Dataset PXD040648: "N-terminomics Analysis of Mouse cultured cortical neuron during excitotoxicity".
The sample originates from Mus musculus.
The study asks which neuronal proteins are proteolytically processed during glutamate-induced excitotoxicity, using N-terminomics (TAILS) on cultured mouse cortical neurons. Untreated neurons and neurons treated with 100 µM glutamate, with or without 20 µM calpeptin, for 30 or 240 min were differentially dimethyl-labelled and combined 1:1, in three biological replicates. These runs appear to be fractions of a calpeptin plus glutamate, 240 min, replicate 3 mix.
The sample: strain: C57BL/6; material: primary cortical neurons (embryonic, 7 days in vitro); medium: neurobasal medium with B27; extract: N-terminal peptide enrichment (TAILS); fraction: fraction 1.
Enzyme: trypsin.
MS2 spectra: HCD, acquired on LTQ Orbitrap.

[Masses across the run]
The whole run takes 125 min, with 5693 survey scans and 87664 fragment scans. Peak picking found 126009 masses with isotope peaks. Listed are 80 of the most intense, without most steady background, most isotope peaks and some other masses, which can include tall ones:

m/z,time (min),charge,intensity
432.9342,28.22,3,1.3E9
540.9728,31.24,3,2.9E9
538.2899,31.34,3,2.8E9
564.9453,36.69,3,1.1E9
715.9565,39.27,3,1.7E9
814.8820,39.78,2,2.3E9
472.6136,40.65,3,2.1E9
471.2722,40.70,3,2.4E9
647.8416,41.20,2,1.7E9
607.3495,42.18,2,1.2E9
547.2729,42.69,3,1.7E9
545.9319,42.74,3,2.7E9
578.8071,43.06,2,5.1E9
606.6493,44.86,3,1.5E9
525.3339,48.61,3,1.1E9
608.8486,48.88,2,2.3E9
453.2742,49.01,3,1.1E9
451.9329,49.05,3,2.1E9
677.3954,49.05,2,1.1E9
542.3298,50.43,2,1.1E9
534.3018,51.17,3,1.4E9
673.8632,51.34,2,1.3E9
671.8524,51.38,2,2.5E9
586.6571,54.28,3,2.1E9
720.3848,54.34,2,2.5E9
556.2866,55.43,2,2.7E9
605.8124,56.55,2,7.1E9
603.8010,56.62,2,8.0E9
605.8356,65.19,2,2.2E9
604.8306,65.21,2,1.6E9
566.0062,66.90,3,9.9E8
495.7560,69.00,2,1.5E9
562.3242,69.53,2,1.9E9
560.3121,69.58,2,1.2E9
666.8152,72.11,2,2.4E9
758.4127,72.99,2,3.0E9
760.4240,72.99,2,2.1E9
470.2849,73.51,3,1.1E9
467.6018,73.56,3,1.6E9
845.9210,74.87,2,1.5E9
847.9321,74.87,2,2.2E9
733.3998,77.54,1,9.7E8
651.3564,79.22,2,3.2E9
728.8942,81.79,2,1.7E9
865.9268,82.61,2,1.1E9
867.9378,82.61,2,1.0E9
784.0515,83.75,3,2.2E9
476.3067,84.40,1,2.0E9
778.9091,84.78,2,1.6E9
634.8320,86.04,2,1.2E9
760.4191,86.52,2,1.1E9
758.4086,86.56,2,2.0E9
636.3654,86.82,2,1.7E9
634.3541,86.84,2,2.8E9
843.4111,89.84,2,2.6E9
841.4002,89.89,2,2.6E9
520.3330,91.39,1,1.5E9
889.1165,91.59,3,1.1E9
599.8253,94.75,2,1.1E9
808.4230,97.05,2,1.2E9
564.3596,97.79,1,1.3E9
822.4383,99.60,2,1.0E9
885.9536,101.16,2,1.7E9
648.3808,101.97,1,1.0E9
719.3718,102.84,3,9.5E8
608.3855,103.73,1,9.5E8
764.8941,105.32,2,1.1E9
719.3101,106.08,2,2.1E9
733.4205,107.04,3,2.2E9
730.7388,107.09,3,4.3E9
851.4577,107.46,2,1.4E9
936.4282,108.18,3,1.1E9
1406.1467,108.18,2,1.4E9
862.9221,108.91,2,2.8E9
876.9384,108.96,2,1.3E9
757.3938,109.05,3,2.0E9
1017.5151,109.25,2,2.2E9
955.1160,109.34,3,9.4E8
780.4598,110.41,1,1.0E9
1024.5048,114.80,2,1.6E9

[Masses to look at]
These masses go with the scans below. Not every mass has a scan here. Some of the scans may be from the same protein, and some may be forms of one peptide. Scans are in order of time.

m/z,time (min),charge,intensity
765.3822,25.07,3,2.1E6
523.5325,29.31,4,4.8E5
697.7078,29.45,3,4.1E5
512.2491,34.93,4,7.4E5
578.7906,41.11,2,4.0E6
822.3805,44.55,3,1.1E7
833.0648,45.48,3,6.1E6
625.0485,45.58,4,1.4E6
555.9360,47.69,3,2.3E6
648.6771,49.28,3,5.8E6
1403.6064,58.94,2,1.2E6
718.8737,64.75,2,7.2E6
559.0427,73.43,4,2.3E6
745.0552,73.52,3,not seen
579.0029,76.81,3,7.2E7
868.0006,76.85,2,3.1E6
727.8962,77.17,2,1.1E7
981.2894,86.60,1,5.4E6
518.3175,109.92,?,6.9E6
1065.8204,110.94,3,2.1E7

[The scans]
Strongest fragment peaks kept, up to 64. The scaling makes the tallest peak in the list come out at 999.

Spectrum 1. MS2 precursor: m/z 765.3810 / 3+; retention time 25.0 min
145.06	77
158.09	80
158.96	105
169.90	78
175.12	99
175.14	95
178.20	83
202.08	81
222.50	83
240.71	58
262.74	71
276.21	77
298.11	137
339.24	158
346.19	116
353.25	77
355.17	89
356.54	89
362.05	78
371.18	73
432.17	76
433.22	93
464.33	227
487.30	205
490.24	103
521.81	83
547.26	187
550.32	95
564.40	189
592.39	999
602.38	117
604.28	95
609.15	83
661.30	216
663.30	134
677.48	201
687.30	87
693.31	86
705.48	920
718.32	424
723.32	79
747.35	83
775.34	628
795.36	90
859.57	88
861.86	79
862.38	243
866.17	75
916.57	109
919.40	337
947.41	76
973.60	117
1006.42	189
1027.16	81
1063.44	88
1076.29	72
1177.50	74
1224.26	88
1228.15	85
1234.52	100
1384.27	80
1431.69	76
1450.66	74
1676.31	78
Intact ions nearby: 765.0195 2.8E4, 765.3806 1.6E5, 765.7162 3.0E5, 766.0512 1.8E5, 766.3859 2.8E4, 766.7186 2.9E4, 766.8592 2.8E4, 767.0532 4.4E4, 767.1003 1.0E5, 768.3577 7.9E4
Peptide: (+32.06)-AAEK(+32.06)QIPGGGSGGGGSGSGGGGGGSGGGR
Certainty: 90%
Not ruled out: none found
Source protein: Signal recognition particle subunit SRP68 (Srp68, Q8BMA6)
Fragment annotation:
145.06	77	GS internal
158.09	80	y(1)-NH3
158.96	105	unknown
169.90	78	unknown
175.12	99	y(1)
175.14	95	b(2)
178.20	83	unknown
202.08	81	unknown
222.50	83	unknown
240.71	58	unknown
262.74	71	unknown
276.21	77	unknown
298.11	137	unknown
339.24	158	unknown
346.19	116	y(4)
353.25	77	b(6)^2
355.17	89	unknown
356.54	89	unknown
362.05	78	unknown
371.18	73	unknown
432.17	76	unknown
433.22	93	y(5)
464.33	227	b(4)
487.30	205	b(10)^2
490.24	103	y(6)
521.81	83	b(11)-H2O^2
547.26	187	y(7)
550.32	95	b(12)-H2O^2
564.40	189	a(5)
592.39	999	b(5)
602.38	117	unknown
604.28	95	y(8)
609.15	83	unknown
661.30	216	y(9)
663.30	134	unknown
677.48	201	a(6)
687.30	87	unknown
693.31	86	unknown
705.48	920	b(6)
718.32	424	y(10)
723.32	79	unknown
747.35	83	unknown
775.34	628	y(11)
795.36	90	unknown
859.57	88	unknown
861.86	79	unknown
862.38	243	y(12)
866.17	75	unknown
916.57	109	b(9)
919.40	337	y(13)
947.41	76	unknown
973.60	117	b(10)
1006.42	189	y(14)
1027.16	81	unknown
1063.44	88	y(15)
1076.29	72	unknown
1177.50	74	y(17)
1224.26	88	unknown
1228.15	85	unknown
1234.52	100	y(18)
1384.27	80	unknown
1431.69	76	unknown
1450.66	74	unknown
1676.31	78	unknown

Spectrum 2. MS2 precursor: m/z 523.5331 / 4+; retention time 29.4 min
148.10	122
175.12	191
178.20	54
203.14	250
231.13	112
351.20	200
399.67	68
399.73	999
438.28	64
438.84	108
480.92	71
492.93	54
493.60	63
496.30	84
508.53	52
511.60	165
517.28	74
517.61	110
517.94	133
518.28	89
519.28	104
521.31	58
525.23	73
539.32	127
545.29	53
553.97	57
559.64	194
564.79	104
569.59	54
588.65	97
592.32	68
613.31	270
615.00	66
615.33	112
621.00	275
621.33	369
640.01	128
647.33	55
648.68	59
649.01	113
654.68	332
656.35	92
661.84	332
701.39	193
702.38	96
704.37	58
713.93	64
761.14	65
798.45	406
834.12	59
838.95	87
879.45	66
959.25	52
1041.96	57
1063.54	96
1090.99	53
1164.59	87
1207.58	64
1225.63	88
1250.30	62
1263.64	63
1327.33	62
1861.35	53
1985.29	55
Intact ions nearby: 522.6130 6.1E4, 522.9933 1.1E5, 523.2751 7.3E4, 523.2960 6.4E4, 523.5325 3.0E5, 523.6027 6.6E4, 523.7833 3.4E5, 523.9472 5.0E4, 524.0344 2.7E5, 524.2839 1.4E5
Peptide: (+28.03)-TTPSPK(+28.03)TPPGSGEPPK(+28.03)SGER
Certainty: 90%
Not ruled out: none found
Source protein: Isoform Tau-A of Microtubule-associated protein tau (Mapt, P10637-2) (or a close relative)
Fragment annotation:
148.10	122	unknown
175.12	191	y(1)
178.20	54	unknown
203.14	250	a(2)
231.13	112	b(2)
351.20	200	y(6)^2
399.67	68	unknown
399.73	999	y(7)^2
438.28	64	unknown
438.84	108	unknown
480.92	71	unknown
492.93	54	unknown
493.60	63	unknown
496.30	84	unknown
508.53	52	unknown
511.60	165	unknown
517.28	74	unknown
517.61	110	unknown
517.94	133	unknown
518.28	89	unknown
519.28	104	p-NH3^4
521.31	58	unknown
525.23	73	PPGSGE internal
539.32	127	PSPK(+28.03)T internal
545.29	53	b(11)-H2O^2
553.97	57	unknown
559.64	194	y(16)^3
564.79	104	y(11)^2
569.59	54	unknown
588.65	97	y(17)^3
592.32	68	unknown
613.31	270	y(12)^2
615.00	66	unknown
615.33	112	unknown
621.00	275	y(18)^3
621.33	369	y(18)^3 M+1
640.01	128	unknown
647.33	55	b(13)^2
648.68	59	unknown
649.01	113	unknown
654.68	332	y(19)^3
656.35	92	unknown
661.84	332	y(13)^2
701.39	193	y(6)
702.38	96	unknown
704.37	58	unknown
713.93	64	unknown
761.14	65	unknown
798.45	406	y(7)
834.12	59	unknown
838.95	87	y(16)^2
879.45	66	unknown
959.25	52	unknown
1041.96	57	unknown
1063.54	96	unknown
1090.99	53	unknown
1164.59	87	unknown
1207.58	64	y(12)-H2O
1225.63	88	y(12)
1250.30	62	unknown
1263.64	63	unknown
1327.33	62	unknown
1861.35	53	unknown
1985.29	55	unknown

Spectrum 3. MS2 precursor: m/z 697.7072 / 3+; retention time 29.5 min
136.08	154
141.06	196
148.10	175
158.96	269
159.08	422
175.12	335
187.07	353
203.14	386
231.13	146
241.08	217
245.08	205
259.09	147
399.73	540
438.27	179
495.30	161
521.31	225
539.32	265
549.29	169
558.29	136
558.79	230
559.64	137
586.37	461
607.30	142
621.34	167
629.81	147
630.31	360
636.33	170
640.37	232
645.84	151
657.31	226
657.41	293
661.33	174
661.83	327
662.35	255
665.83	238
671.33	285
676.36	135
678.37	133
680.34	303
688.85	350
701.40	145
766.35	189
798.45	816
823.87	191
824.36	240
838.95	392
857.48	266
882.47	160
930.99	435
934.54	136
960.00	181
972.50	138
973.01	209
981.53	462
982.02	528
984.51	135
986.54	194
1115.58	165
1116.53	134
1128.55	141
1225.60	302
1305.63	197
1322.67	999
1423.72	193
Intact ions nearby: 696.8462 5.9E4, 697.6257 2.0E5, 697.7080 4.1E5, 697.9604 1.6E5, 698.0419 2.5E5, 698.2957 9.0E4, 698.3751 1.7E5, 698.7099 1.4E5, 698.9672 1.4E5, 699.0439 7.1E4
The same neutral mass as scan 2, at another charge and at about the same time. Recurring here: that scan's b(2), y(1), y(6), y(7), y(7)^2, y(12), y(13)^2 and y(16)^2.
Peptide: (+28.03)-TTPSPK(+28.03)TPPGSGEPPK(+28.03)SGER
Certainty: 90%
Not ruled out: none found
Source protein: Isoform Tau-A of Microtubule-associated protein tau (Mapt, P10637-2) (or a close relative)
Fragment annotation:
136.08	154	unknown
141.06	196	unknown
148.10	175	unknown
158.96	269	unknown
159.08	422	unknown
175.12	335	y(1)
187.07	353	unknown
203.14	386	a(2)
231.13	146	b(2)
241.08	217	unknown
245.08	205	unknown
259.09	147	unknown
399.73	540	y(7)^2
438.27	179	PSPK(+28.03) internal
495.30	161	unknown
521.31	225	unknown
539.32	265	PSPK(+28.03)T internal
549.29	169	unknown
558.29	136	unknown
558.79	230	unknown
559.64	137	unknown
586.37	461	unknown
607.30	142	unknown
621.34	167	unknown
629.81	147	unknown
630.31	360	unknown
636.33	170	unknown
640.37	232	unknown
645.84	151	unknown
657.31	226	unknown
657.41	293	unknown
661.33	174	unknown
661.83	327	y(13)^2
662.35	255	unknown
665.83	238	unknown
671.33	285	unknown
676.36	135	unknown
678.37	133	unknown
680.34	303	unknown
688.85	350	unknown
701.40	145	y(6)
766.35	189	unknown
798.45	816	y(7)
823.87	191	unknown
824.36	240	unknown
838.95	392	y(16)^2
857.48	266	unknown
882.47	160	y(17)^2
930.99	435	y(18)^2
934.54	136	unknown
960.00	181	unknown
972.50	138	y(19)-H2O^2
973.01	209	y(19)-NH3^2
981.53	462	y(19)^2
982.02	528	unknown
984.51	135	y(9)
986.54	194	unknown
1115.58	165	unknown
1116.53	134	unknown
1128.55	141	y(11)
1225.60	302	y(12)
1305.63	197	y(13)-NH3
1322.67	999	y(13)
1423.72	193	y(14)

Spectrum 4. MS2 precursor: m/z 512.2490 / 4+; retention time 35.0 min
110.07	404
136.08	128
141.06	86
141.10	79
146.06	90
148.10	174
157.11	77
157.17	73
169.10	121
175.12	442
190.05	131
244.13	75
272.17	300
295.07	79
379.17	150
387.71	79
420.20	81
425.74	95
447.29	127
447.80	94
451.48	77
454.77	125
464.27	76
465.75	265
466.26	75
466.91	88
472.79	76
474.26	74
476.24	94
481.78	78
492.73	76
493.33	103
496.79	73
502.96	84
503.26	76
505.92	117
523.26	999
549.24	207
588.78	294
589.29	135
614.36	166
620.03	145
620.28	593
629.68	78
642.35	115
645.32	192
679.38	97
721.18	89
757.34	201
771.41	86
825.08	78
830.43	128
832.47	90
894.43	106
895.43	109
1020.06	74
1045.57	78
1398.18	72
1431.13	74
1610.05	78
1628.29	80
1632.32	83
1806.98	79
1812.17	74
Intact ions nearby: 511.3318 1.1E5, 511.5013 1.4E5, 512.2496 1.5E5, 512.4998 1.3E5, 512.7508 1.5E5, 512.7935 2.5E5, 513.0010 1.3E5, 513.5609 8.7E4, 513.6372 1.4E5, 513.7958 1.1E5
Peptide: DESK(+28.03)K(+28.03)TANDMIHAENMR
Certainty: 80%
Not ruled out: none found
Source protein: Moesin (Msn, P26041), if the peptide is right
Fragment annotation:
110.07	404	imm(H)
136.08	128	unknown
141.06	86	unknown
141.10	79	unknown
146.06	90	unknown
148.10	174	unknown
157.11	77	y(1)-H2O
157.17	73	unknown
169.10	121	unknown
175.12	442	y(1)
190.05	131	unknown
244.13	75	unknown
272.17	300	unknown
295.07	79	unknown
379.17	150	y(6)^2
387.71	79	unknown
420.20	81	y(3)
425.74	95	unknown
447.29	127	unknown
447.80	94	unknown
451.48	77	unknown
454.77	125	unknown
464.27	76	unknown
465.75	265	b(8)^2
466.26	75	unknown
466.91	88	unknown
472.79	76	unknown
474.26	74	unknown
476.24	94	b(12)^3
481.78	78	unknown
492.73	76	y(8)-NH3^2
493.33	103	unknown
496.79	73	unknown
502.96	84	unknown
503.26	76	unknown
505.92	117	unknown
523.26	999	b(9)^2
549.24	207	y(4)
588.78	294	b(10)^2
589.29	135	unknown
614.36	166	unknown
620.03	145	unknown
620.28	593	y(5)
629.68	78	unknown
642.35	115	unknown
645.32	192	b(11)^2
679.38	97	unknown
721.18	89	unknown
757.34	201	y(6)
771.41	86	unknown
825.08	78	unknown
830.43	128	unknown
832.47	90	unknown
894.43	106	unknown
895.43	109	unknown
1020.06	74	unknown
1045.57	78	unknown
1398.18	72	unknown
1431.13	74	unknown
1610.05	78	unknown
1628.29	80	unknown
1632.32	83	unknown
1806.98	79	unknown
1812.17	74	unknown

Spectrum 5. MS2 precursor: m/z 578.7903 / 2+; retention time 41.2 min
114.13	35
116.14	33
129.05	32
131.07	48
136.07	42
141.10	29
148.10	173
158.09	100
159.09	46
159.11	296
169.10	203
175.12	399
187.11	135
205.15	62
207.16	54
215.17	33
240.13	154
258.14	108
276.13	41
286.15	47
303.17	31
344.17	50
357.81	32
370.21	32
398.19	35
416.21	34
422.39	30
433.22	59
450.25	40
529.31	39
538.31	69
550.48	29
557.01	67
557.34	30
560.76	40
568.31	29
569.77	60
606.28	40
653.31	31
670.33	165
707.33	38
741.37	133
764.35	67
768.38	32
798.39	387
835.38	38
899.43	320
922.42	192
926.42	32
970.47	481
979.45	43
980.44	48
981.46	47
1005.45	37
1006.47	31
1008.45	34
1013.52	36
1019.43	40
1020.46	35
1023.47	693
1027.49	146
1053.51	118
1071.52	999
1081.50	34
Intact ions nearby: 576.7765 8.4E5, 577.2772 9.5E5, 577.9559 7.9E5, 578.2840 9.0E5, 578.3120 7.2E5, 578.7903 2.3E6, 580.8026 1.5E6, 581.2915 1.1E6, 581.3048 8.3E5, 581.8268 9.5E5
Peptide: (+28.03)-GTATGAGYFQR
Certainty: 90%
Not ruled out: none found
Source protein: Transmembrane protein 254 (Tmem254, P0DN89)
Fragment annotation:
114.13	35	unknown
116.14	33	unknown
129.05	32	unknown
131.07	48	unknown
136.07	42	imm(Y)
141.10	29	unknown
148.10	173	unknown
158.09	100	y(1)-NH3
159.09	46	unknown
159.11	296	a(2)
169.10	203	b(2)-H2O
175.12	399	y(1)
187.11	135	b(2)
205.15	62	unknown
207.16	54	unknown
215.17	33	unknown
240.13	154	b(3)-H2O
258.14	108	b(3)
276.13	41	FQ internal
286.15	47	y(2)-NH3
303.17	31	y(2)
344.17	50	unknown
357.81	32	unknown
370.21	32	unknown
398.19	35	unknown
416.21	34	b(5)
422.39	30	unknown
433.22	59	y(3)-NH3
450.25	40	y(3)
529.31	39	unknown
538.31	69	unknown
550.48	29	unknown
557.01	67	unknown
557.34	30	unknown
560.76	40	unknown
568.31	29	unknown
569.77	60	unknown
606.28	40	unknown
653.31	31	y(5)-NH3
670.33	165	y(5)
707.33	38	b(8)
741.37	133	y(6)
764.35	67	unknown
768.38	32	unknown
798.39	387	y(7)
835.38	38	unknown
899.43	320	y(8)
922.42	192	unknown
926.42	32	unknown
970.47	481	y(9)
979.45	43	unknown
980.44	48	unknown
981.46	47	unknown
1005.45	37	unknown
1006.47	31	unknown
1008.45	34	unknown
1013.52	36	unknown
1019.43	40	unknown
1020.46	35	unknown
1023.47	693	unknown
1027.49	146	unknown
1053.51	118	y(10)-H2O
1071.52	999	y(10)
1081.50	34	unknown

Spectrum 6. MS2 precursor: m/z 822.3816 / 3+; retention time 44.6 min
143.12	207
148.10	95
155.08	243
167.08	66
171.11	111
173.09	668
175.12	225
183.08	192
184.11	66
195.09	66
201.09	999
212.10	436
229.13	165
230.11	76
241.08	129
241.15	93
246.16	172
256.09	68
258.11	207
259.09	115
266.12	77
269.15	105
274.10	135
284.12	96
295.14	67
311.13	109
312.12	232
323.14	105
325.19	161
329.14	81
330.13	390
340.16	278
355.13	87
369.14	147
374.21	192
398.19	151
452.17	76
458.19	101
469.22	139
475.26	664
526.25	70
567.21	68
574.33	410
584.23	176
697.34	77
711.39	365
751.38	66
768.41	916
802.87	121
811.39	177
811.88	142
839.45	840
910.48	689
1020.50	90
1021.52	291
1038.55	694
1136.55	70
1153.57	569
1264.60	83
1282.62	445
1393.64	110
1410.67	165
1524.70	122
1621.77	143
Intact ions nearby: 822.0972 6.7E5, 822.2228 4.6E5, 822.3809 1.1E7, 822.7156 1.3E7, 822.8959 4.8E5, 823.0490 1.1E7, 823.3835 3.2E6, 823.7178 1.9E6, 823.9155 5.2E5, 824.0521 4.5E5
Peptide: AEEAGIGDTPNQEDQAAGHVTQAR
Certainty: 99%
Not ruled out: none found
Source protein: Isoform Tau-A of Microtubule-associated protein tau (Mapt, P10637-2) (or a close relative)
Fragment annotation:
143.12	207	GI-CO internal
148.10	95	unknown
155.08	243	unknown
167.08	66	unknown
171.11	111	GI internal
173.09	668	a(2)
175.12	225	y(1)
183.08	192	b(2)-H2O
184.11	66	PN-CO internal
195.09	66	GH internal
201.09	999	b(2)
212.10	436	PN internal
229.13	165	y(2)-NH3
230.11	76	TQ internal
241.08	129	unknown
241.15	93	unknown
246.16	172	y(2)
256.09	68	GDT-H2O internal
258.11	207	QE internal
259.09	115	unknown
266.12	77	unknown
269.15	105	unknown
274.10	135	GDT internal
284.12	96	unknown
295.14	67	unknown
311.13	109	unknown
312.12	232	b(3)-H2O
323.14	105	unknown
325.19	161	unknown
329.14	81	unknown
330.13	390	b(3)
340.16	278	PNQ internal
355.13	87	unknown
369.14	147	unknown
374.21	192	y(3)
398.19	151	unknown
452.17	76	unknown
458.19	101	b(5)
469.22	139	unknown
475.26	664	y(4)
526.25	70	unknown
567.21	68	unknown
574.33	410	y(5)
584.23	176	PNQED internal
697.34	77	unknown
711.39	365	y(6)
751.38	66	y(7)-NH3
768.41	916	y(7)
802.87	121	y(15)-NH3^2
811.39	177	y(15)^2
811.88	142	unknown
839.45	840	y(8)
910.48	689	y(9)
1020.50	90	unknown
1021.52	291	y(10)-NH3
1038.55	694	y(10)
1136.55	70	y(11)-NH3
1153.57	569	y(11)
1264.60	83	y(12)-H2O
1282.62	445	y(12)
1393.64	110	y(13)-NH3
1410.67	165	y(13)
1524.70	122	unknown
1621.77	143	y(15)

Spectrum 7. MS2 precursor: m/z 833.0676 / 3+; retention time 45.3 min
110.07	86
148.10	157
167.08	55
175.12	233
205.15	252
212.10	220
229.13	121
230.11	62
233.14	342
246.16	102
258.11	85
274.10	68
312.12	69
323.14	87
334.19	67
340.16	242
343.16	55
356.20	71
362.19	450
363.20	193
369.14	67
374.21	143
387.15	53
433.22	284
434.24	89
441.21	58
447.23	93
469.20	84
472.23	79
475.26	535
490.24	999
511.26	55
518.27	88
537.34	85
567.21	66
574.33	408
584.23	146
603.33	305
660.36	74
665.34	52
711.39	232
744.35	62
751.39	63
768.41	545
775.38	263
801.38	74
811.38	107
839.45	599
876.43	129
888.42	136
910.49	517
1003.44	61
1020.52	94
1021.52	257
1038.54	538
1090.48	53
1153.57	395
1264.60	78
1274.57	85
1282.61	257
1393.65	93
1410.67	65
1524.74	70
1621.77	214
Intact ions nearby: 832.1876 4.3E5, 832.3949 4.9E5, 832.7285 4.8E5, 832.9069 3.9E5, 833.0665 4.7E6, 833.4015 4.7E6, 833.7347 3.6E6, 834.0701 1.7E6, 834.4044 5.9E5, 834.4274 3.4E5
Against scan 6, the neutral mass is about 32.06 Da heavier. Shared peaks include scan 6's y(8), y(9), y(10), y(11), y(12), y(13), y(15) and y(15)^2. Shifted by that mass: scan 6's b(2) to 233.14, b(3) to 362.19, b(5) to 490.24.
Peptide: (+32.06)-AEEAGIGDTPNQEDQAAGHVTQAR
Certainty: 90%
Not ruled out: none found
Source protein: Isoform Tau-A of Microtubule-associated protein tau (Mapt, P10637-2) (or a close relative)
Fragment annotation:
110.07	86	imm(H)
148.10	157	unknown
167.08	55	unknown
175.12	233	y(1)
205.15	252	a(2)
212.10	220	PN internal
229.13	121	y(2)-NH3
230.11	62	TQ internal
233.14	342	b(2)
246.16	102	y(2)
258.11	85	QE internal
274.10	68	GDT internal
312.12	69	unknown
323.14	87	unknown
334.19	67	a(3)
340.16	242	PNQ internal
343.16	55	GIGD internal
356.20	71	y(6)^2
362.19	450	b(3)
363.20	193	unknown
369.14	67	unknown
374.21	143	y(3)
387.15	53	EEAG internal
433.22	284	b(4)
434.24	89	unknown
441.21	58	TPNQ internal
447.23	93	y(9)-NH3^2
469.20	84	PNQE internal
472.23	79	b(5)-H2O
475.26	535	y(4)
490.24	999	b(5)
511.26	55	y(10)-NH3^2
518.27	88	unknown
537.34	85	unknown
567.21	66	unknown
574.33	408	y(5)
584.23	146	PNQED internal
603.33	305	b(6)
660.36	74	unknown
665.34	52	unknown
711.39	232	y(6)
744.35	62	unknown
751.39	63	y(7)-NH3
768.41	545	y(7)
775.38	263	b(8)
801.38	74	unknown
811.38	107	y(15)^2
839.45	599	y(8)
876.43	129	b(9)
888.42	136	unknown
910.49	517	y(9)
1003.44	61	unknown
1020.52	94	unknown
1021.52	257	y(10)-NH3
1038.54	538	y(10)
1090.48	53	unknown
1153.57	395	y(11)
1264.60	78	y(12)-H2O
1274.57	85	unknown
1282.61	257	y(12)
1393.65	93	y(13)-NH3
1410.67	65	y(13)
1524.74	70	unknown
1621.77	214	y(15)

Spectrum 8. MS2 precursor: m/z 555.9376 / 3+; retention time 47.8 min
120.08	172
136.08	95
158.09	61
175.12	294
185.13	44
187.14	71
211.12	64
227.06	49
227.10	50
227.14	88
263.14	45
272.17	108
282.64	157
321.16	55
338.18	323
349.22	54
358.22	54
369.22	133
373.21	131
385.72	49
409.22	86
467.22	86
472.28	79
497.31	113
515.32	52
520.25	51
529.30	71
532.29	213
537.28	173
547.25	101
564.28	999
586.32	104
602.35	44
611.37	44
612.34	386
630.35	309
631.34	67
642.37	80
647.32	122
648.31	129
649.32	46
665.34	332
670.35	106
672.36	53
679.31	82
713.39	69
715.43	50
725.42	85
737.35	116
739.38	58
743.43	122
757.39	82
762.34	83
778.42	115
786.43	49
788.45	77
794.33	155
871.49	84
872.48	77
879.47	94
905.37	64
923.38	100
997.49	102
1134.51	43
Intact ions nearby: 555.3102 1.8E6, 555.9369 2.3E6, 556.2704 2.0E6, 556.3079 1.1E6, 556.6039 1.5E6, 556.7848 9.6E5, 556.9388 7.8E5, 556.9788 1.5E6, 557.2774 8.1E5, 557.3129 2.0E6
Peptide: DTK(+28.03)VGTIEDDPEYR
Certainty: 80%
Not ruled out: none found
Source protein: UPF3 regulator of nonsense transcripts homolog B (yeast) (Upf3b, Q3ULL6), if the peptide is right
Fragment annotation:
120.08	172	unknown
136.08	95	imm(Y)
158.09	61	y(1)-NH3
175.12	294	y(1)
185.13	44	unknown
187.14	71	unknown
211.12	64	unknown
227.06	49	unknown
227.10	50	PE internal
227.14	88	unknown
263.14	45	unknown
272.17	108	unknown
282.64	157	y(4)^2
321.16	55	y(2)-NH3
338.18	323	y(2)
349.22	54	unknown
358.22	54	unknown
369.22	133	unknown
373.21	131	b(3)
385.72	49	unknown
409.22	86	unknown
467.22	86	y(3)
472.28	79	b(4)
497.31	113	unknown
515.32	52	unknown
520.25	51	unknown
529.30	71	b(5)
532.29	213	unknown
537.28	173	unknown
547.25	101	y(4)-NH3
564.28	999	y(4)
586.32	104	unknown
602.35	44	a(6)
611.37	44	unknown
612.34	386	b(6)-H2O
630.35	309	b(6)
631.34	67	unknown
642.37	80	unknown
647.32	122	unknown
648.31	129	unknown
649.32	46	unknown
665.34	332	unknown
670.35	106	unknown
672.36	53	unknown
679.31	82	y(5)
713.39	69	unknown
715.43	50	a(7)
725.42	85	b(7)-H2O
737.35	116	b(13)-H2O^2
739.38	58	unknown
743.43	122	b(7)
757.39	82	unknown
762.34	83	unknown
778.42	115	unknown
786.43	49	unknown
788.45	77	unknown
794.33	155	y(6)
871.49	84	unknown
872.48	77	b(8)
879.47	94	unknown
905.37	64	y(7)-H2O
923.38	100	y(7)
997.49	102	unknown
1134.51	43	unknown

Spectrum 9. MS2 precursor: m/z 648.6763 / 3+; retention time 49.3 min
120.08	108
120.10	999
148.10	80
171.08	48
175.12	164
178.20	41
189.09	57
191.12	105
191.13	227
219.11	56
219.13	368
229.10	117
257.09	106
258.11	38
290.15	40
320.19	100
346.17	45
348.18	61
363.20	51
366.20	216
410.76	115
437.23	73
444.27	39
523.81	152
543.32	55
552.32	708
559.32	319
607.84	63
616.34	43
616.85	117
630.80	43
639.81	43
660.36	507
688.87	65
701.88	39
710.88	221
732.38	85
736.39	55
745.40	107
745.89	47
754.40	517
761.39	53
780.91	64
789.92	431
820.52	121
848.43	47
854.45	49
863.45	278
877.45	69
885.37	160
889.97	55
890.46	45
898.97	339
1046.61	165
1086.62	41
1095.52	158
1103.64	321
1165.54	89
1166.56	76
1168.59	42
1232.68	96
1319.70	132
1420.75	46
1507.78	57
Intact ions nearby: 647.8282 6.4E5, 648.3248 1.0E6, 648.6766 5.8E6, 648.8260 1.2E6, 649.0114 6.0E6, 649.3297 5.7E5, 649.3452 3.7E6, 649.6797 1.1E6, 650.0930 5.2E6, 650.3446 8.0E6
Peptide: (+32.06)-DAFASTSEGPEK(+32.06)TPVSTR
Certainty: 90%
Not ruled out: none found
Source protein: Soluble lamin-associated protein of 75 kDa (Fam169a, Q5XG69)
Fragment annotation:
120.08	108	imm(F)
120.10	999	a(1)
148.10	80	unknown
171.08	48	ST-H2O internal
175.12	164	y(1)
178.20	41	unknown
189.09	57	ST internal
191.12	105	unknown
191.13	227	a(2)
219.11	56	unknown
219.13	368	b(2)
229.10	117	unknown
257.09	106	unknown
258.11	38	unknown
290.15	40	AFA internal
320.19	100	unknown
346.17	45	y(3)-NH3
348.18	61	b(3)-H2O
363.20	51	y(3)
366.20	216	b(3)
410.76	115	y(7)^2
437.23	73	b(4)
444.27	39	GPEK(+32.06) internal
523.81	152	y(9)^2
543.32	55	y(10)-H2O^2
552.32	708	y(10)^2
559.32	319	y(5)
607.84	63	y(11)-H2O^2
616.34	43	unknown
616.85	117	y(11)^2
630.80	43	unknown
639.81	43	unknown
660.36	507	unknown
688.87	65	unknown
701.88	39	y(13)-H2O^2
710.88	221	y(13)^2
732.38	85	unknown
736.39	55	unknown
745.40	107	y(14)-H2O^2
745.89	47	y(14)-NH3^2
754.40	517	y(14)^2
761.39	53	unknown
780.91	64	y(15)-H2O^2
789.92	431	y(15)^2
820.52	121	y(7)
848.43	47	unknown
854.45	49	y(16)-H2O^2
863.45	278	y(16)^2
877.45	69	unknown
885.37	160	unknown
889.97	55	y(17)-H2O^2
890.46	45	y(17)-NH3^2
898.97	339	y(17)^2
1046.61	165	y(9)
1086.62	41	y(10)-NH3
1095.52	158	unknown
1103.64	321	y(10)
1165.54	89	unknown
1166.56	76	unknown
1168.59	42	unknown
1232.68	96	y(11)
1319.70	132	y(12)
1420.75	46	y(13)
1507.78	57	unknown

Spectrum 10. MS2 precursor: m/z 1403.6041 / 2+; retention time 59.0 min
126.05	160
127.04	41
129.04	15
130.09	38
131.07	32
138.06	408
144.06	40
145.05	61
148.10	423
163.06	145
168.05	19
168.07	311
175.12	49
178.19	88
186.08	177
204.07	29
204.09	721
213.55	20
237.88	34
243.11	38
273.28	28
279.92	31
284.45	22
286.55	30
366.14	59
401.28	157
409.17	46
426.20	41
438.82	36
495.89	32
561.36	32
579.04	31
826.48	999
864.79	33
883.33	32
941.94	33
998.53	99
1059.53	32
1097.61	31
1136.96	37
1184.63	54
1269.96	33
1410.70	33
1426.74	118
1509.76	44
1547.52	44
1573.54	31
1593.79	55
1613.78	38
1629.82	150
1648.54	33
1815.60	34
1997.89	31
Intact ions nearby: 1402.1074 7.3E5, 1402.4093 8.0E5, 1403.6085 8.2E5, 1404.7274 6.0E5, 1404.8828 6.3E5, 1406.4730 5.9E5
Peptide: N(+1378.48)QSVGDPNVDLIR via the M+1 peak
Certainty: 90%
Not ruled out: none found
Source protein: Lysosome membrane protein 2 (Scarb2, O35114)
Fragment annotation:
126.05	160	unknown
127.04	41	unknown
129.04	15	unknown
130.09	38	unknown
131.07	32	unknown
138.06	408	ox HexNAc fragment
144.06	40	ox HexNAc fragment
145.05	61	unknown
148.10	423	unknown
163.06	145	unknown
168.05	19	unknown
168.07	311	ox HexNAc-2H2O
175.12	49	y(1)
178.19	88	unknown
186.08	177	ox HexNAc-H2O
204.07	29	unknown
204.09	721	ox HexNAc
213.55	20	unknown
237.88	34	unknown
243.11	38	b(2)
273.28	28	unknown
279.92	31	unknown
284.45	22	unknown
286.55	30	unknown
366.14	59	ox HexHexNAc
401.28	157	y(3)
409.17	46	unknown
426.20	41	DPNV internal
438.82	36	unknown
495.89	32	unknown
561.36	32	unknown
579.04	31	unknown
826.48	999	y(7)
864.79	33	unknown
883.33	32	unknown
941.94	33	unknown
998.53	99	y(9)
1059.53	32	unknown
1097.61	31	y(10)
1136.96	37	unknown
1184.63	54	y(11)
1269.96	33	unknown
1410.70	33	unknown
1426.74	118	Y0
1509.76	44	unknown
1547.52	44	unknown
1573.54	31	unknown
1593.79	55	unknown
1613.78	38	unknown
1629.82	150	Y1
1648.54	33	unknown
1815.60	34	unknown
1997.89	31	unknown

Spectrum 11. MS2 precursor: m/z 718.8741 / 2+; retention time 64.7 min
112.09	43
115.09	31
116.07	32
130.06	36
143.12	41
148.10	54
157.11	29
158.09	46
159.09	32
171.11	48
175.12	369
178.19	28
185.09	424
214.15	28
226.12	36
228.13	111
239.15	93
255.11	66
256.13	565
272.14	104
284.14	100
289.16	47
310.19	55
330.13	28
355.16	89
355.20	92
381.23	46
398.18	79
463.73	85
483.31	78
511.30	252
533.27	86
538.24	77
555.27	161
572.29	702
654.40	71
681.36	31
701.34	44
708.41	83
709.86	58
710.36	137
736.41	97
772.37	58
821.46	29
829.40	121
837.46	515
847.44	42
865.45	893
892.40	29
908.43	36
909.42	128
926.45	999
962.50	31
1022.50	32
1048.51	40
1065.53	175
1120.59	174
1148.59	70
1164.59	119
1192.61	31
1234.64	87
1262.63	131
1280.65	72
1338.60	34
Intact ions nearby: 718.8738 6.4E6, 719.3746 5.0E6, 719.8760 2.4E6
Peptide: (+42.01)-AAAVRPGAEPWNR
Certainty: 99%
Not ruled out: none found
Source protein: Nucleolus and neural progenitor protein (Nepro, Q8R2U2)
Fragment annotation:
112.09	43	imm(R-NH3)
115.09	31	unknown
116.07	32	unknown
130.06	36	unknown
143.12	41	AV-CO internal
148.10	54	unknown
157.11	29	y(1)-H2O
158.09	46	y(1)-NH3
159.09	32	imm(W)
171.11	48	AV internal
175.12	369	y(1)
178.19	28	unknown
185.09	424	b(2)
214.15	28	unknown
226.12	36	PGA internal
228.13	111	a(3)
239.15	93	unknown
255.11	66	unknown
256.13	565	b(3)
272.14	104	y(2)-NH3
284.14	100	PW internal
289.16	47	y(2)
310.19	55	unknown
330.13	28	unknown
355.16	89	unknown
355.20	92	unknown
381.23	46	unknown
398.18	79	PWN internal
463.73	85	y(8)^2
483.31	78	a(5)
511.30	252	b(5)
533.27	86	y(9)-NH3^2
538.24	77	unknown
555.27	161	y(4)-NH3
572.29	702	y(4)
654.40	71	unknown
681.36	31	unknown
701.34	44	y(5)
708.41	83	a(8)
709.86	58	p-H2O^2
710.36	137	p-NH3^2
736.41	97	b(8)
772.37	58	y(6)
821.46	29	unknown
829.40	121	y(7)
837.46	515	a(9)
847.44	42	b(9)-H2O
865.45	893	b(9)
892.40	29	unknown
908.43	36	y(8)-H2O
909.42	128	y(8)-NH3
926.45	999	y(8)
962.50	31	b(10)
1022.50	32	unknown
1048.51	40	unknown
1065.53	175	y(9)-NH3
1120.59	174	a(11)
1148.59	70	b(11)
1164.59	119	y(10)-NH3
1192.61	31	unknown
1234.64	87	y(11)-H2O
1262.63	131	b(12)
1280.65	72	unknown
1338.60	34	unknown

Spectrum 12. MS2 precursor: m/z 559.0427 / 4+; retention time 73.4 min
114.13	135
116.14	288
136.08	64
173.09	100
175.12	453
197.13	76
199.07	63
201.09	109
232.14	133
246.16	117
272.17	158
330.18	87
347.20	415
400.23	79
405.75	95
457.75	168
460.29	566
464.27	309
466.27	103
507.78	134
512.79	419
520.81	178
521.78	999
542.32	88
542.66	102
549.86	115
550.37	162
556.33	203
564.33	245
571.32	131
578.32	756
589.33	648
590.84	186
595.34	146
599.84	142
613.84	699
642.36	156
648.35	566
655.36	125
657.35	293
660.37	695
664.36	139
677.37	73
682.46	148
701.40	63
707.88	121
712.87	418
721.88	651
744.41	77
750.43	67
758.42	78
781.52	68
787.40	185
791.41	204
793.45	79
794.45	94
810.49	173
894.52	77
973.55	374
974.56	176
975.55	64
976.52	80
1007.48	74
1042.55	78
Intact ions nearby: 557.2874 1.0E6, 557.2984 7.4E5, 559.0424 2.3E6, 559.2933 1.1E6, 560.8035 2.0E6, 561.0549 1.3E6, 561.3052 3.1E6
Peptide: DQK(+28.03)K(+28.03)TQEQLASEMAELTAR
Certainty: 80%
Not ruled out: none found
Source protein: Moesin (Msn, P26041), if the peptide is right
Fragment annotation:
114.13	135	unknown
116.14	288	unknown
136.08	64	unknown
173.09	100	TA internal
175.12	453	y(1)
197.13	76	unknown
199.07	63	unknown
201.09	109	AE internal
232.14	133	unknown
246.16	117	y(2)
272.17	158	unknown
330.18	87	y(3)-NH3
347.20	415	y(3)
400.23	79	unknown
405.75	95	unknown
457.75	168	b(7)^2
460.29	566	y(4)
464.27	309	unknown
466.27	103	unknown
507.78	134	unknown
512.79	419	unknown
520.81	178	unknown
521.78	999	b(8)^2
542.32	88	unknown
542.66	102	unknown
549.86	115	unknown
550.37	162	unknown
556.33	203	unknown
564.33	245	unknown
571.32	131	y(5)-H2O
578.32	756	b(9)^2
589.33	648	y(5)
590.84	186	unknown
595.34	146	unknown
599.84	142	unknown
613.84	699	b(10)^2
642.36	156	y(6)-H2O
648.35	566	b(11)-H2O^2
655.36	125	unknown
657.35	293	b(11)^2
660.37	695	y(6)
664.36	139	unknown
677.37	73	unknown
682.46	148	unknown
701.40	63	unknown
707.88	121	unknown
712.87	418	b(12)-H2O^2
721.88	651	b(12)^2
744.41	77	unknown
750.43	67	unknown
758.42	78	unknown
781.52	68	unknown
787.40	185	b(13)^2
791.41	204	y(7)
793.45	79	unknown
794.45	94	unknown
810.49	173	unknown
894.52	77	unknown
973.55	374	unknown
974.56	176	unknown
975.55	64	unknown
976.52	80	unknown
1007.48	74	y(9)
1042.55	78	b(8)

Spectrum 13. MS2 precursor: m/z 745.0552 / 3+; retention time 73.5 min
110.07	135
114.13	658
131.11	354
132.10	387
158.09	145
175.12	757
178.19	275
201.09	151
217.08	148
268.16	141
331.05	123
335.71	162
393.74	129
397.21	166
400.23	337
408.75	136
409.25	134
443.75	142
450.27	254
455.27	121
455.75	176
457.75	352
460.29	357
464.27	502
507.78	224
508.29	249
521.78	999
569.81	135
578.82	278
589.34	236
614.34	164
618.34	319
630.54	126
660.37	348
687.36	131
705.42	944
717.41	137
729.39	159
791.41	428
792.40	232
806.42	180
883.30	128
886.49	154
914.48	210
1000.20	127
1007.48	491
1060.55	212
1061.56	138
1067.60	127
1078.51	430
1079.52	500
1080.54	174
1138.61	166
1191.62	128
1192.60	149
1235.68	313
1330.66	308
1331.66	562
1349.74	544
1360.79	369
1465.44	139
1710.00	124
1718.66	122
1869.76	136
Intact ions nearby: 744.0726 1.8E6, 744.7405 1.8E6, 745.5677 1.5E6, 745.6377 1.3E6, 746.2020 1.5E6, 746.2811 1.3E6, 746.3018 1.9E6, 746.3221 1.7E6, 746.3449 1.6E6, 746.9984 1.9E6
Peptide: DQK(+28.03)K(+28.03)TQEQLASEMAELTAR
Certainty: 80%
Not ruled out: none found
Source protein: Moesin (Msn, P26041), if the peptide is right
Fragment annotation:
110.07	135	unknown
114.13	658	unknown
131.11	354	unknown
132.10	387	unknown
158.09	145	y(1)-NH3
175.12	757	y(1)
178.19	275	unknown
201.09	151	unknown
217.08	148	unknown
268.16	141	unknown
331.05	123	unknown
335.71	162	unknown
393.74	129	unknown
397.21	166	unknown
400.23	337	unknown
408.75	136	unknown
409.25	134	unknown
443.75	142	unknown
450.27	254	unknown
455.27	121	unknown
455.75	176	unknown
457.75	352	b(7)^2
460.29	357	y(4)
464.27	502	unknown
507.78	224	unknown
508.29	249	unknown
521.78	999	b(8)^2
569.81	135	b(9)-NH3^2
578.82	278	unknown
589.34	236	y(5)
614.34	164	unknown
618.34	319	unknown
630.54	126	unknown
660.37	348	y(6)
687.36	131	unknown
705.42	944	unknown
717.41	137	unknown
729.39	159	unknown
791.41	428	y(7)
792.40	232	unknown
806.42	180	unknown
883.30	128	unknown
886.49	154	a(7)
914.48	210	b(7)
1000.20	127	unknown
1007.48	491	y(9)
1060.55	212	unknown
1061.56	138	unknown
1067.60	127	unknown
1078.51	430	y(10)
1079.52	500	y(10) M+1
1080.54	174	unknown
1138.61	166	b(9)-NH3
1191.62	128	y(11)
1192.60	149	unknown
1235.68	313	unknown
1330.66	308	unknown
1331.66	562	unknown
1349.74	544	unknown
1360.79	369	unknown
1465.44	139	unknown
1710.00	124	unknown
1718.66	122	unknown
1869.76	136	unknown

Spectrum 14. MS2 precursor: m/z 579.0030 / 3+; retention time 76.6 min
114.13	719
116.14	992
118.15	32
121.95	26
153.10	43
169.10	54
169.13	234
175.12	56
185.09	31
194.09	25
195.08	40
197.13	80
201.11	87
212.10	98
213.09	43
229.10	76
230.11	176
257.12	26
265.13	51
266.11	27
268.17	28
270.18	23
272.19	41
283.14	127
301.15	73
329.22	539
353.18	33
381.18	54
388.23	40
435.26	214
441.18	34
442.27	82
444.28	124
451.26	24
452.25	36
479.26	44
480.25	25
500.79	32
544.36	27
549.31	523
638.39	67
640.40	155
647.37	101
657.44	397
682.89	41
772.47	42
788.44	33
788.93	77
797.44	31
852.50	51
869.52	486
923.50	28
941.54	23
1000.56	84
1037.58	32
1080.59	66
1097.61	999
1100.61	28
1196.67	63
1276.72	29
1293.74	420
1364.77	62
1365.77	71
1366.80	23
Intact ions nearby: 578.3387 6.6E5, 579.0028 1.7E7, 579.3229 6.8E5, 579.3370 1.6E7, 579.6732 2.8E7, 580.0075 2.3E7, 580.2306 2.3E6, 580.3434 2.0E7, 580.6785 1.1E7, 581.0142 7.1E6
Peptide: (+28.03)-LQTAPVPMPDLK(+28.03)NVR
Certainty: 90%
Not ruled out: none found
Source protein: Isoform Tau-A of Microtubule-associated protein tau (Mapt, P10637-2) (or a close relative)
Fragment annotation:
114.13	719	a(1)
116.14	992	unknown
118.15	32	unknown
121.95	26	unknown
153.10	43	unknown
169.10	54	AP internal
169.13	234	PV-CO internal
175.12	56	y(1)
185.09	31	PD-CO internal
194.09	25	unknown
195.08	40	unknown
197.13	80	PV internal
201.11	87	PM-CO internal
212.10	98	QT-H2O internal
213.09	43	PD internal
229.10	76	PM internal
230.11	176	QT internal
257.12	26	unknown
265.13	51	unknown
266.11	27	unknown
268.17	28	APV internal
270.18	23	b(2)
272.19	41	unknown
283.14	127	QTA-H2O internal
301.15	73	QTA internal
329.22	539	y(5)^2
353.18	33	unknown
381.18	54	unknown
388.23	40	y(3)
435.26	214	y(7)^2
441.18	34	PMPD internal
442.27	82	b(4)
444.28	124	unknown
451.26	24	unknown
452.25	36	unknown
479.26	44	unknown
480.25	25	unknown
500.79	32	y(8)^2
544.36	27	y(4)
549.31	523	y(9)^2
638.39	67	b(6)
640.40	155	unknown
647.37	101	y(11)^2
657.44	397	y(5)
682.89	41	y(12)^2
772.47	42	y(6)
788.44	33	y(14)-H2O^2
788.93	77	y(14)-NH3^2
797.44	31	y(14)^2
852.50	51	y(7)-NH3
869.52	486	y(7)
923.50	28	unknown
941.54	23	unknown
1000.56	84	y(8)
1037.58	32	unknown
1080.59	66	y(9)-NH3
1097.61	999	y(9)
1100.61	28	unknown
1196.67	63	y(10)
1276.72	29	y(11)-NH3
1293.74	420	y(11)
1364.77	62	y(12)
1365.77	71	y(12) M+1
1366.80	23	unknown

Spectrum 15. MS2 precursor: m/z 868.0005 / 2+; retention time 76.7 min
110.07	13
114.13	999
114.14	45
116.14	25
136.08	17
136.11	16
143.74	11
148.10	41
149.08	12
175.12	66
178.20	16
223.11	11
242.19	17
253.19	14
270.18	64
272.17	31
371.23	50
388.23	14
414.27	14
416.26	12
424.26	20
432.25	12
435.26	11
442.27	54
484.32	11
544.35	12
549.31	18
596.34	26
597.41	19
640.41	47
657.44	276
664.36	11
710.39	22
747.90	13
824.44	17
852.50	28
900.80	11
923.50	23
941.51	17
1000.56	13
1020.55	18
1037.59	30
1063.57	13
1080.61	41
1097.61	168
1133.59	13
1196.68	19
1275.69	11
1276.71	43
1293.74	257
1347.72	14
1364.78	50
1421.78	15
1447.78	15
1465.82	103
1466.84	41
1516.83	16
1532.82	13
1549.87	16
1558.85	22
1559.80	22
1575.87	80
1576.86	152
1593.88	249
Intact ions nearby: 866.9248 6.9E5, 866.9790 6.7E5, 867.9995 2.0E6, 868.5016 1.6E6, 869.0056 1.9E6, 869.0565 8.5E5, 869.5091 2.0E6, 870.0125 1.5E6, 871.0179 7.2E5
The same neutral mass as scan 14, in a different charge state and at about the same time. The peaks in common include scan 14's y(5), y(7)^2, y(8), y(9), y(9)^2, y(10), y(11) and y(12).
Peptide: (+28.03)-LQTAPVPMPDLK(+28.03)NVR
Certainty: 90%
Not ruled out: none found
Source protein: Isoform Tau-A of Microtubule-associated protein tau (Mapt, P10637-2) (or a close relative)
Fragment annotation:
110.07	13	unknown
114.13	999	a(1)
114.14	45	unknown
116.14	25	unknown
136.08	17	unknown
136.11	16	unknown
143.74	11	unknown
148.10	41	unknown
149.08	12	unknown
175.12	66	y(1)
178.20	16	unknown
223.11	11	unknown
242.19	17	a(2)
253.19	14	unknown
270.18	64	b(2)
272.17	31	unknown
371.23	50	b(3)
388.23	14	y(3)
414.27	14	a(4)
416.26	12	unknown
424.26	20	b(4)-H2O
432.25	12	unknown
435.26	11	y(7)^2
442.27	54	b(4)
484.32	11	unknown
544.35	12	unknown
549.31	18	y(9)^2
596.34	26	PDLK(+28.03)N internal
597.41	19	unknown
640.41	47	y(5)-NH3
657.44	276	y(5)
664.36	11	unknown
710.39	22	PMPDLK(+28.03) internal
747.90	13	unknown
824.44	17	unknown
852.50	28	y(7)-NH3
900.80	11	unknown
923.50	23	unknown
941.51	17	unknown
1000.56	13	y(8)
1020.55	18	unknown
1037.59	30	unknown
1063.57	13	unknown
1080.61	41	unknown
1097.61	168	y(9)
1133.59	13	unknown
1196.68	19	y(10)
1275.69	11	unknown
1276.71	43	y(11)-NH3
1293.74	257	y(11)
1347.72	14	unknown
1364.78	50	y(12)
1421.78	15	unknown
1447.78	15	unknown
1465.82	103	y(13)
1466.84	41	unknown
1516.83	16	unknown
1532.82	13	unknown
1549.87	16	unknown
1558.85	22	unknown
1559.80	22	unknown
1575.87	80	y(14)-H2O
1576.86	152	y(14)-NH3
1593.88	249	y(14)

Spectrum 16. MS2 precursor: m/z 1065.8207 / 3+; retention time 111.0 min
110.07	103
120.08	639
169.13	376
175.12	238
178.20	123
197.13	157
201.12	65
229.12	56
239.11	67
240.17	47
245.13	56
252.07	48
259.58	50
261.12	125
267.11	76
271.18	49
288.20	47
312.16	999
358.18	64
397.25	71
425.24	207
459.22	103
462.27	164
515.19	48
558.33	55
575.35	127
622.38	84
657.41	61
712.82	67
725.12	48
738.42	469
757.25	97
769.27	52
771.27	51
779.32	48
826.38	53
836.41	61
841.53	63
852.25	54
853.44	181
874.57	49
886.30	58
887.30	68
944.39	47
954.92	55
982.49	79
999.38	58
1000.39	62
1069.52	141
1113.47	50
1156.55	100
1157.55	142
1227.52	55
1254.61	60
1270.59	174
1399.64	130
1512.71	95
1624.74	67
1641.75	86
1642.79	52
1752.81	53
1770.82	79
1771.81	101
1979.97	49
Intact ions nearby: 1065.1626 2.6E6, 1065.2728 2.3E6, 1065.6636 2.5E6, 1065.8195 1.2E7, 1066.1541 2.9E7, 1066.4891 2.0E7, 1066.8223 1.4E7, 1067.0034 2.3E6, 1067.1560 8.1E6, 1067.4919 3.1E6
Peptide: (+42.01)-AFPVDLLDNC(+57.02)THEELENSSEDYLSSLR
Certainty: 99%
Not ruled out: none found
Source protein: Soluble lamin-associated protein of 75 kDa (Fam169a, Q5XG69)
Fragment annotation:
110.07	103	imm(H)
120.08	639	imm(F)
169.13	376	PV-CO internal
175.12	238	y(1)
178.20	123	unknown
197.13	157	PV internal
201.12	65	LS internal
229.12	56	DL internal
239.11	67	TH internal
240.17	47	unknown
245.13	56	FP internal
252.07	48	unknown
259.58	50	unknown
261.12	125	b(2)
267.11	76	HE internal
271.18	49	y(2)-NH3
288.20	47	y(2)
312.16	999	PVD internal
358.18	64	b(3)
397.25	71	unknown
425.24	207	PVDL internal
459.22	103	unknown
462.27	164	y(4)
515.19	48	unknown
558.33	55	unknown
575.35	127	y(5)
622.38	84	unknown
657.41	61	unknown
712.82	67	unknown
725.12	48	unknown
738.42	469	y(6)
757.25	97	unknown
769.27	52	unknown
771.27	51	unknown
779.32	48	unknown
826.38	53	unknown
836.41	61	y(7)-NH3
841.53	63	unknown
852.25	54	unknown
853.44	181	y(7)
874.57	49	unknown
886.30	58	unknown
887.30	68	unknown
944.39	47	unknown
954.92	55	b(16)-NH3^2
982.49	79	y(8)
999.38	58	unknown
1000.39	62	unknown
1069.52	141	y(9)
1113.47	50	unknown
1156.55	100	y(10)
1157.55	142	y(10) M+1
1227.52	55	unknown
1254.61	60	unknown
1270.59	174	y(11)
1399.64	130	y(12)
1512.71	95	y(13)
1624.74	67	y(14)-NH3
1641.75	86	y(14)
1642.79	52	unknown
1752.81	53	y(15)-H2O
1770.82	79	y(15)
1771.81	101	y(15) M+1
1979.97	49	unknown

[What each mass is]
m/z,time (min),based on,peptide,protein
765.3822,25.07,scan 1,(+32.06)-AAEK(+32.06)QIPGGGSGGGGSGSGGGGGGSGGGR,Srp68
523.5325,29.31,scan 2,(+28.03)-TTPSPK(+28.03)TPPGSGEPPK(+28.03)SGER,Mapt (or a close relative)
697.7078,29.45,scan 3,(+28.03)-TTPSPK(+28.03)TPPGSGEPPK(+28.03)SGER,Mapt (or a close relative)
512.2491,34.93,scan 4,DESK(+28.03)K(+28.03)TANDMIHAENMR (uncertain),"Msn, if the peptide is right"
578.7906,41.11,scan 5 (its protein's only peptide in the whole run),(+28.03)-GTATGAGYFQR,Tmem254 (rests on one peptide)
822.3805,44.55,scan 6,AEEAGIGDTPNQEDQAAGHVTQAR,Mapt (or a close relative)
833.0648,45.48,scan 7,(+32.06)-AEEAGIGDTPNQEDQAAGHVTQAR,Mapt (or a close relative)
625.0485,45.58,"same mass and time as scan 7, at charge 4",(+32.06)-AEEAGIGDTPNQEDQAAGHVTQAR,Mapt (or a close relative)
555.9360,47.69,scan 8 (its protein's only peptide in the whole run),DTK(+28.03)VGTIEDDPEYR (uncertain),"Upf3b, if the peptide is right (rests on one peptide)"
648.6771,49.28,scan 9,(+32.06)-DAFASTSEGPEK(+32.06)TPVSTR,Fam169a
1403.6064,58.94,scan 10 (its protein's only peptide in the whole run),N(+1378.48)QSVGDPNVDLIR via the M+1 peak,Scarb2 (rests on one peptide)
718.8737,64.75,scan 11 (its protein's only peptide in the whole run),(+42.01)-AAAVRPGAEPWNR,Nepro (rests on one peptide)
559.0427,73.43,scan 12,DQK(+28.03)K(+28.03)TQEQLASEMAELTAR (uncertain),"Msn, if the peptide is right"
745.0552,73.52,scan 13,DQK(+28.03)K(+28.03)TQEQLASEMAELTAR (uncertain),"Msn, if the peptide is right"
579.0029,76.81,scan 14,(+28.03)-LQTAPVPMPDLK(+28.03)NVR,Mapt (or a close relative)
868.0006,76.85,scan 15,(+28.03)-LQTAPVPMPDLK(+28.03)NVR,Mapt (or a close relative)
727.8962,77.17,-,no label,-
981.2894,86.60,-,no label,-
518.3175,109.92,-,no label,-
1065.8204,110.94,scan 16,(+42.01)-AFPVDLLDNC(+57.02)THEELENSSEDYLSSLR,Fam169a

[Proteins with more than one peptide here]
- Scans 2, 3, 6, 7, 14 and 15: 3 peptides of Isoform Tau-A of Microtubule-associated protein tau (Mapt, P10637-2). These scans cover residues 92-115, 164-183 and 232-246 of its 430 residues. Each could also come from a close relative.
- Scans 9 and 16: 2 peptides of Soluble lamin-associated protein of 75 kDa (Fam169a, Q5XG69). These scans cover residues 2-28 and 308-325 of its 665 residues.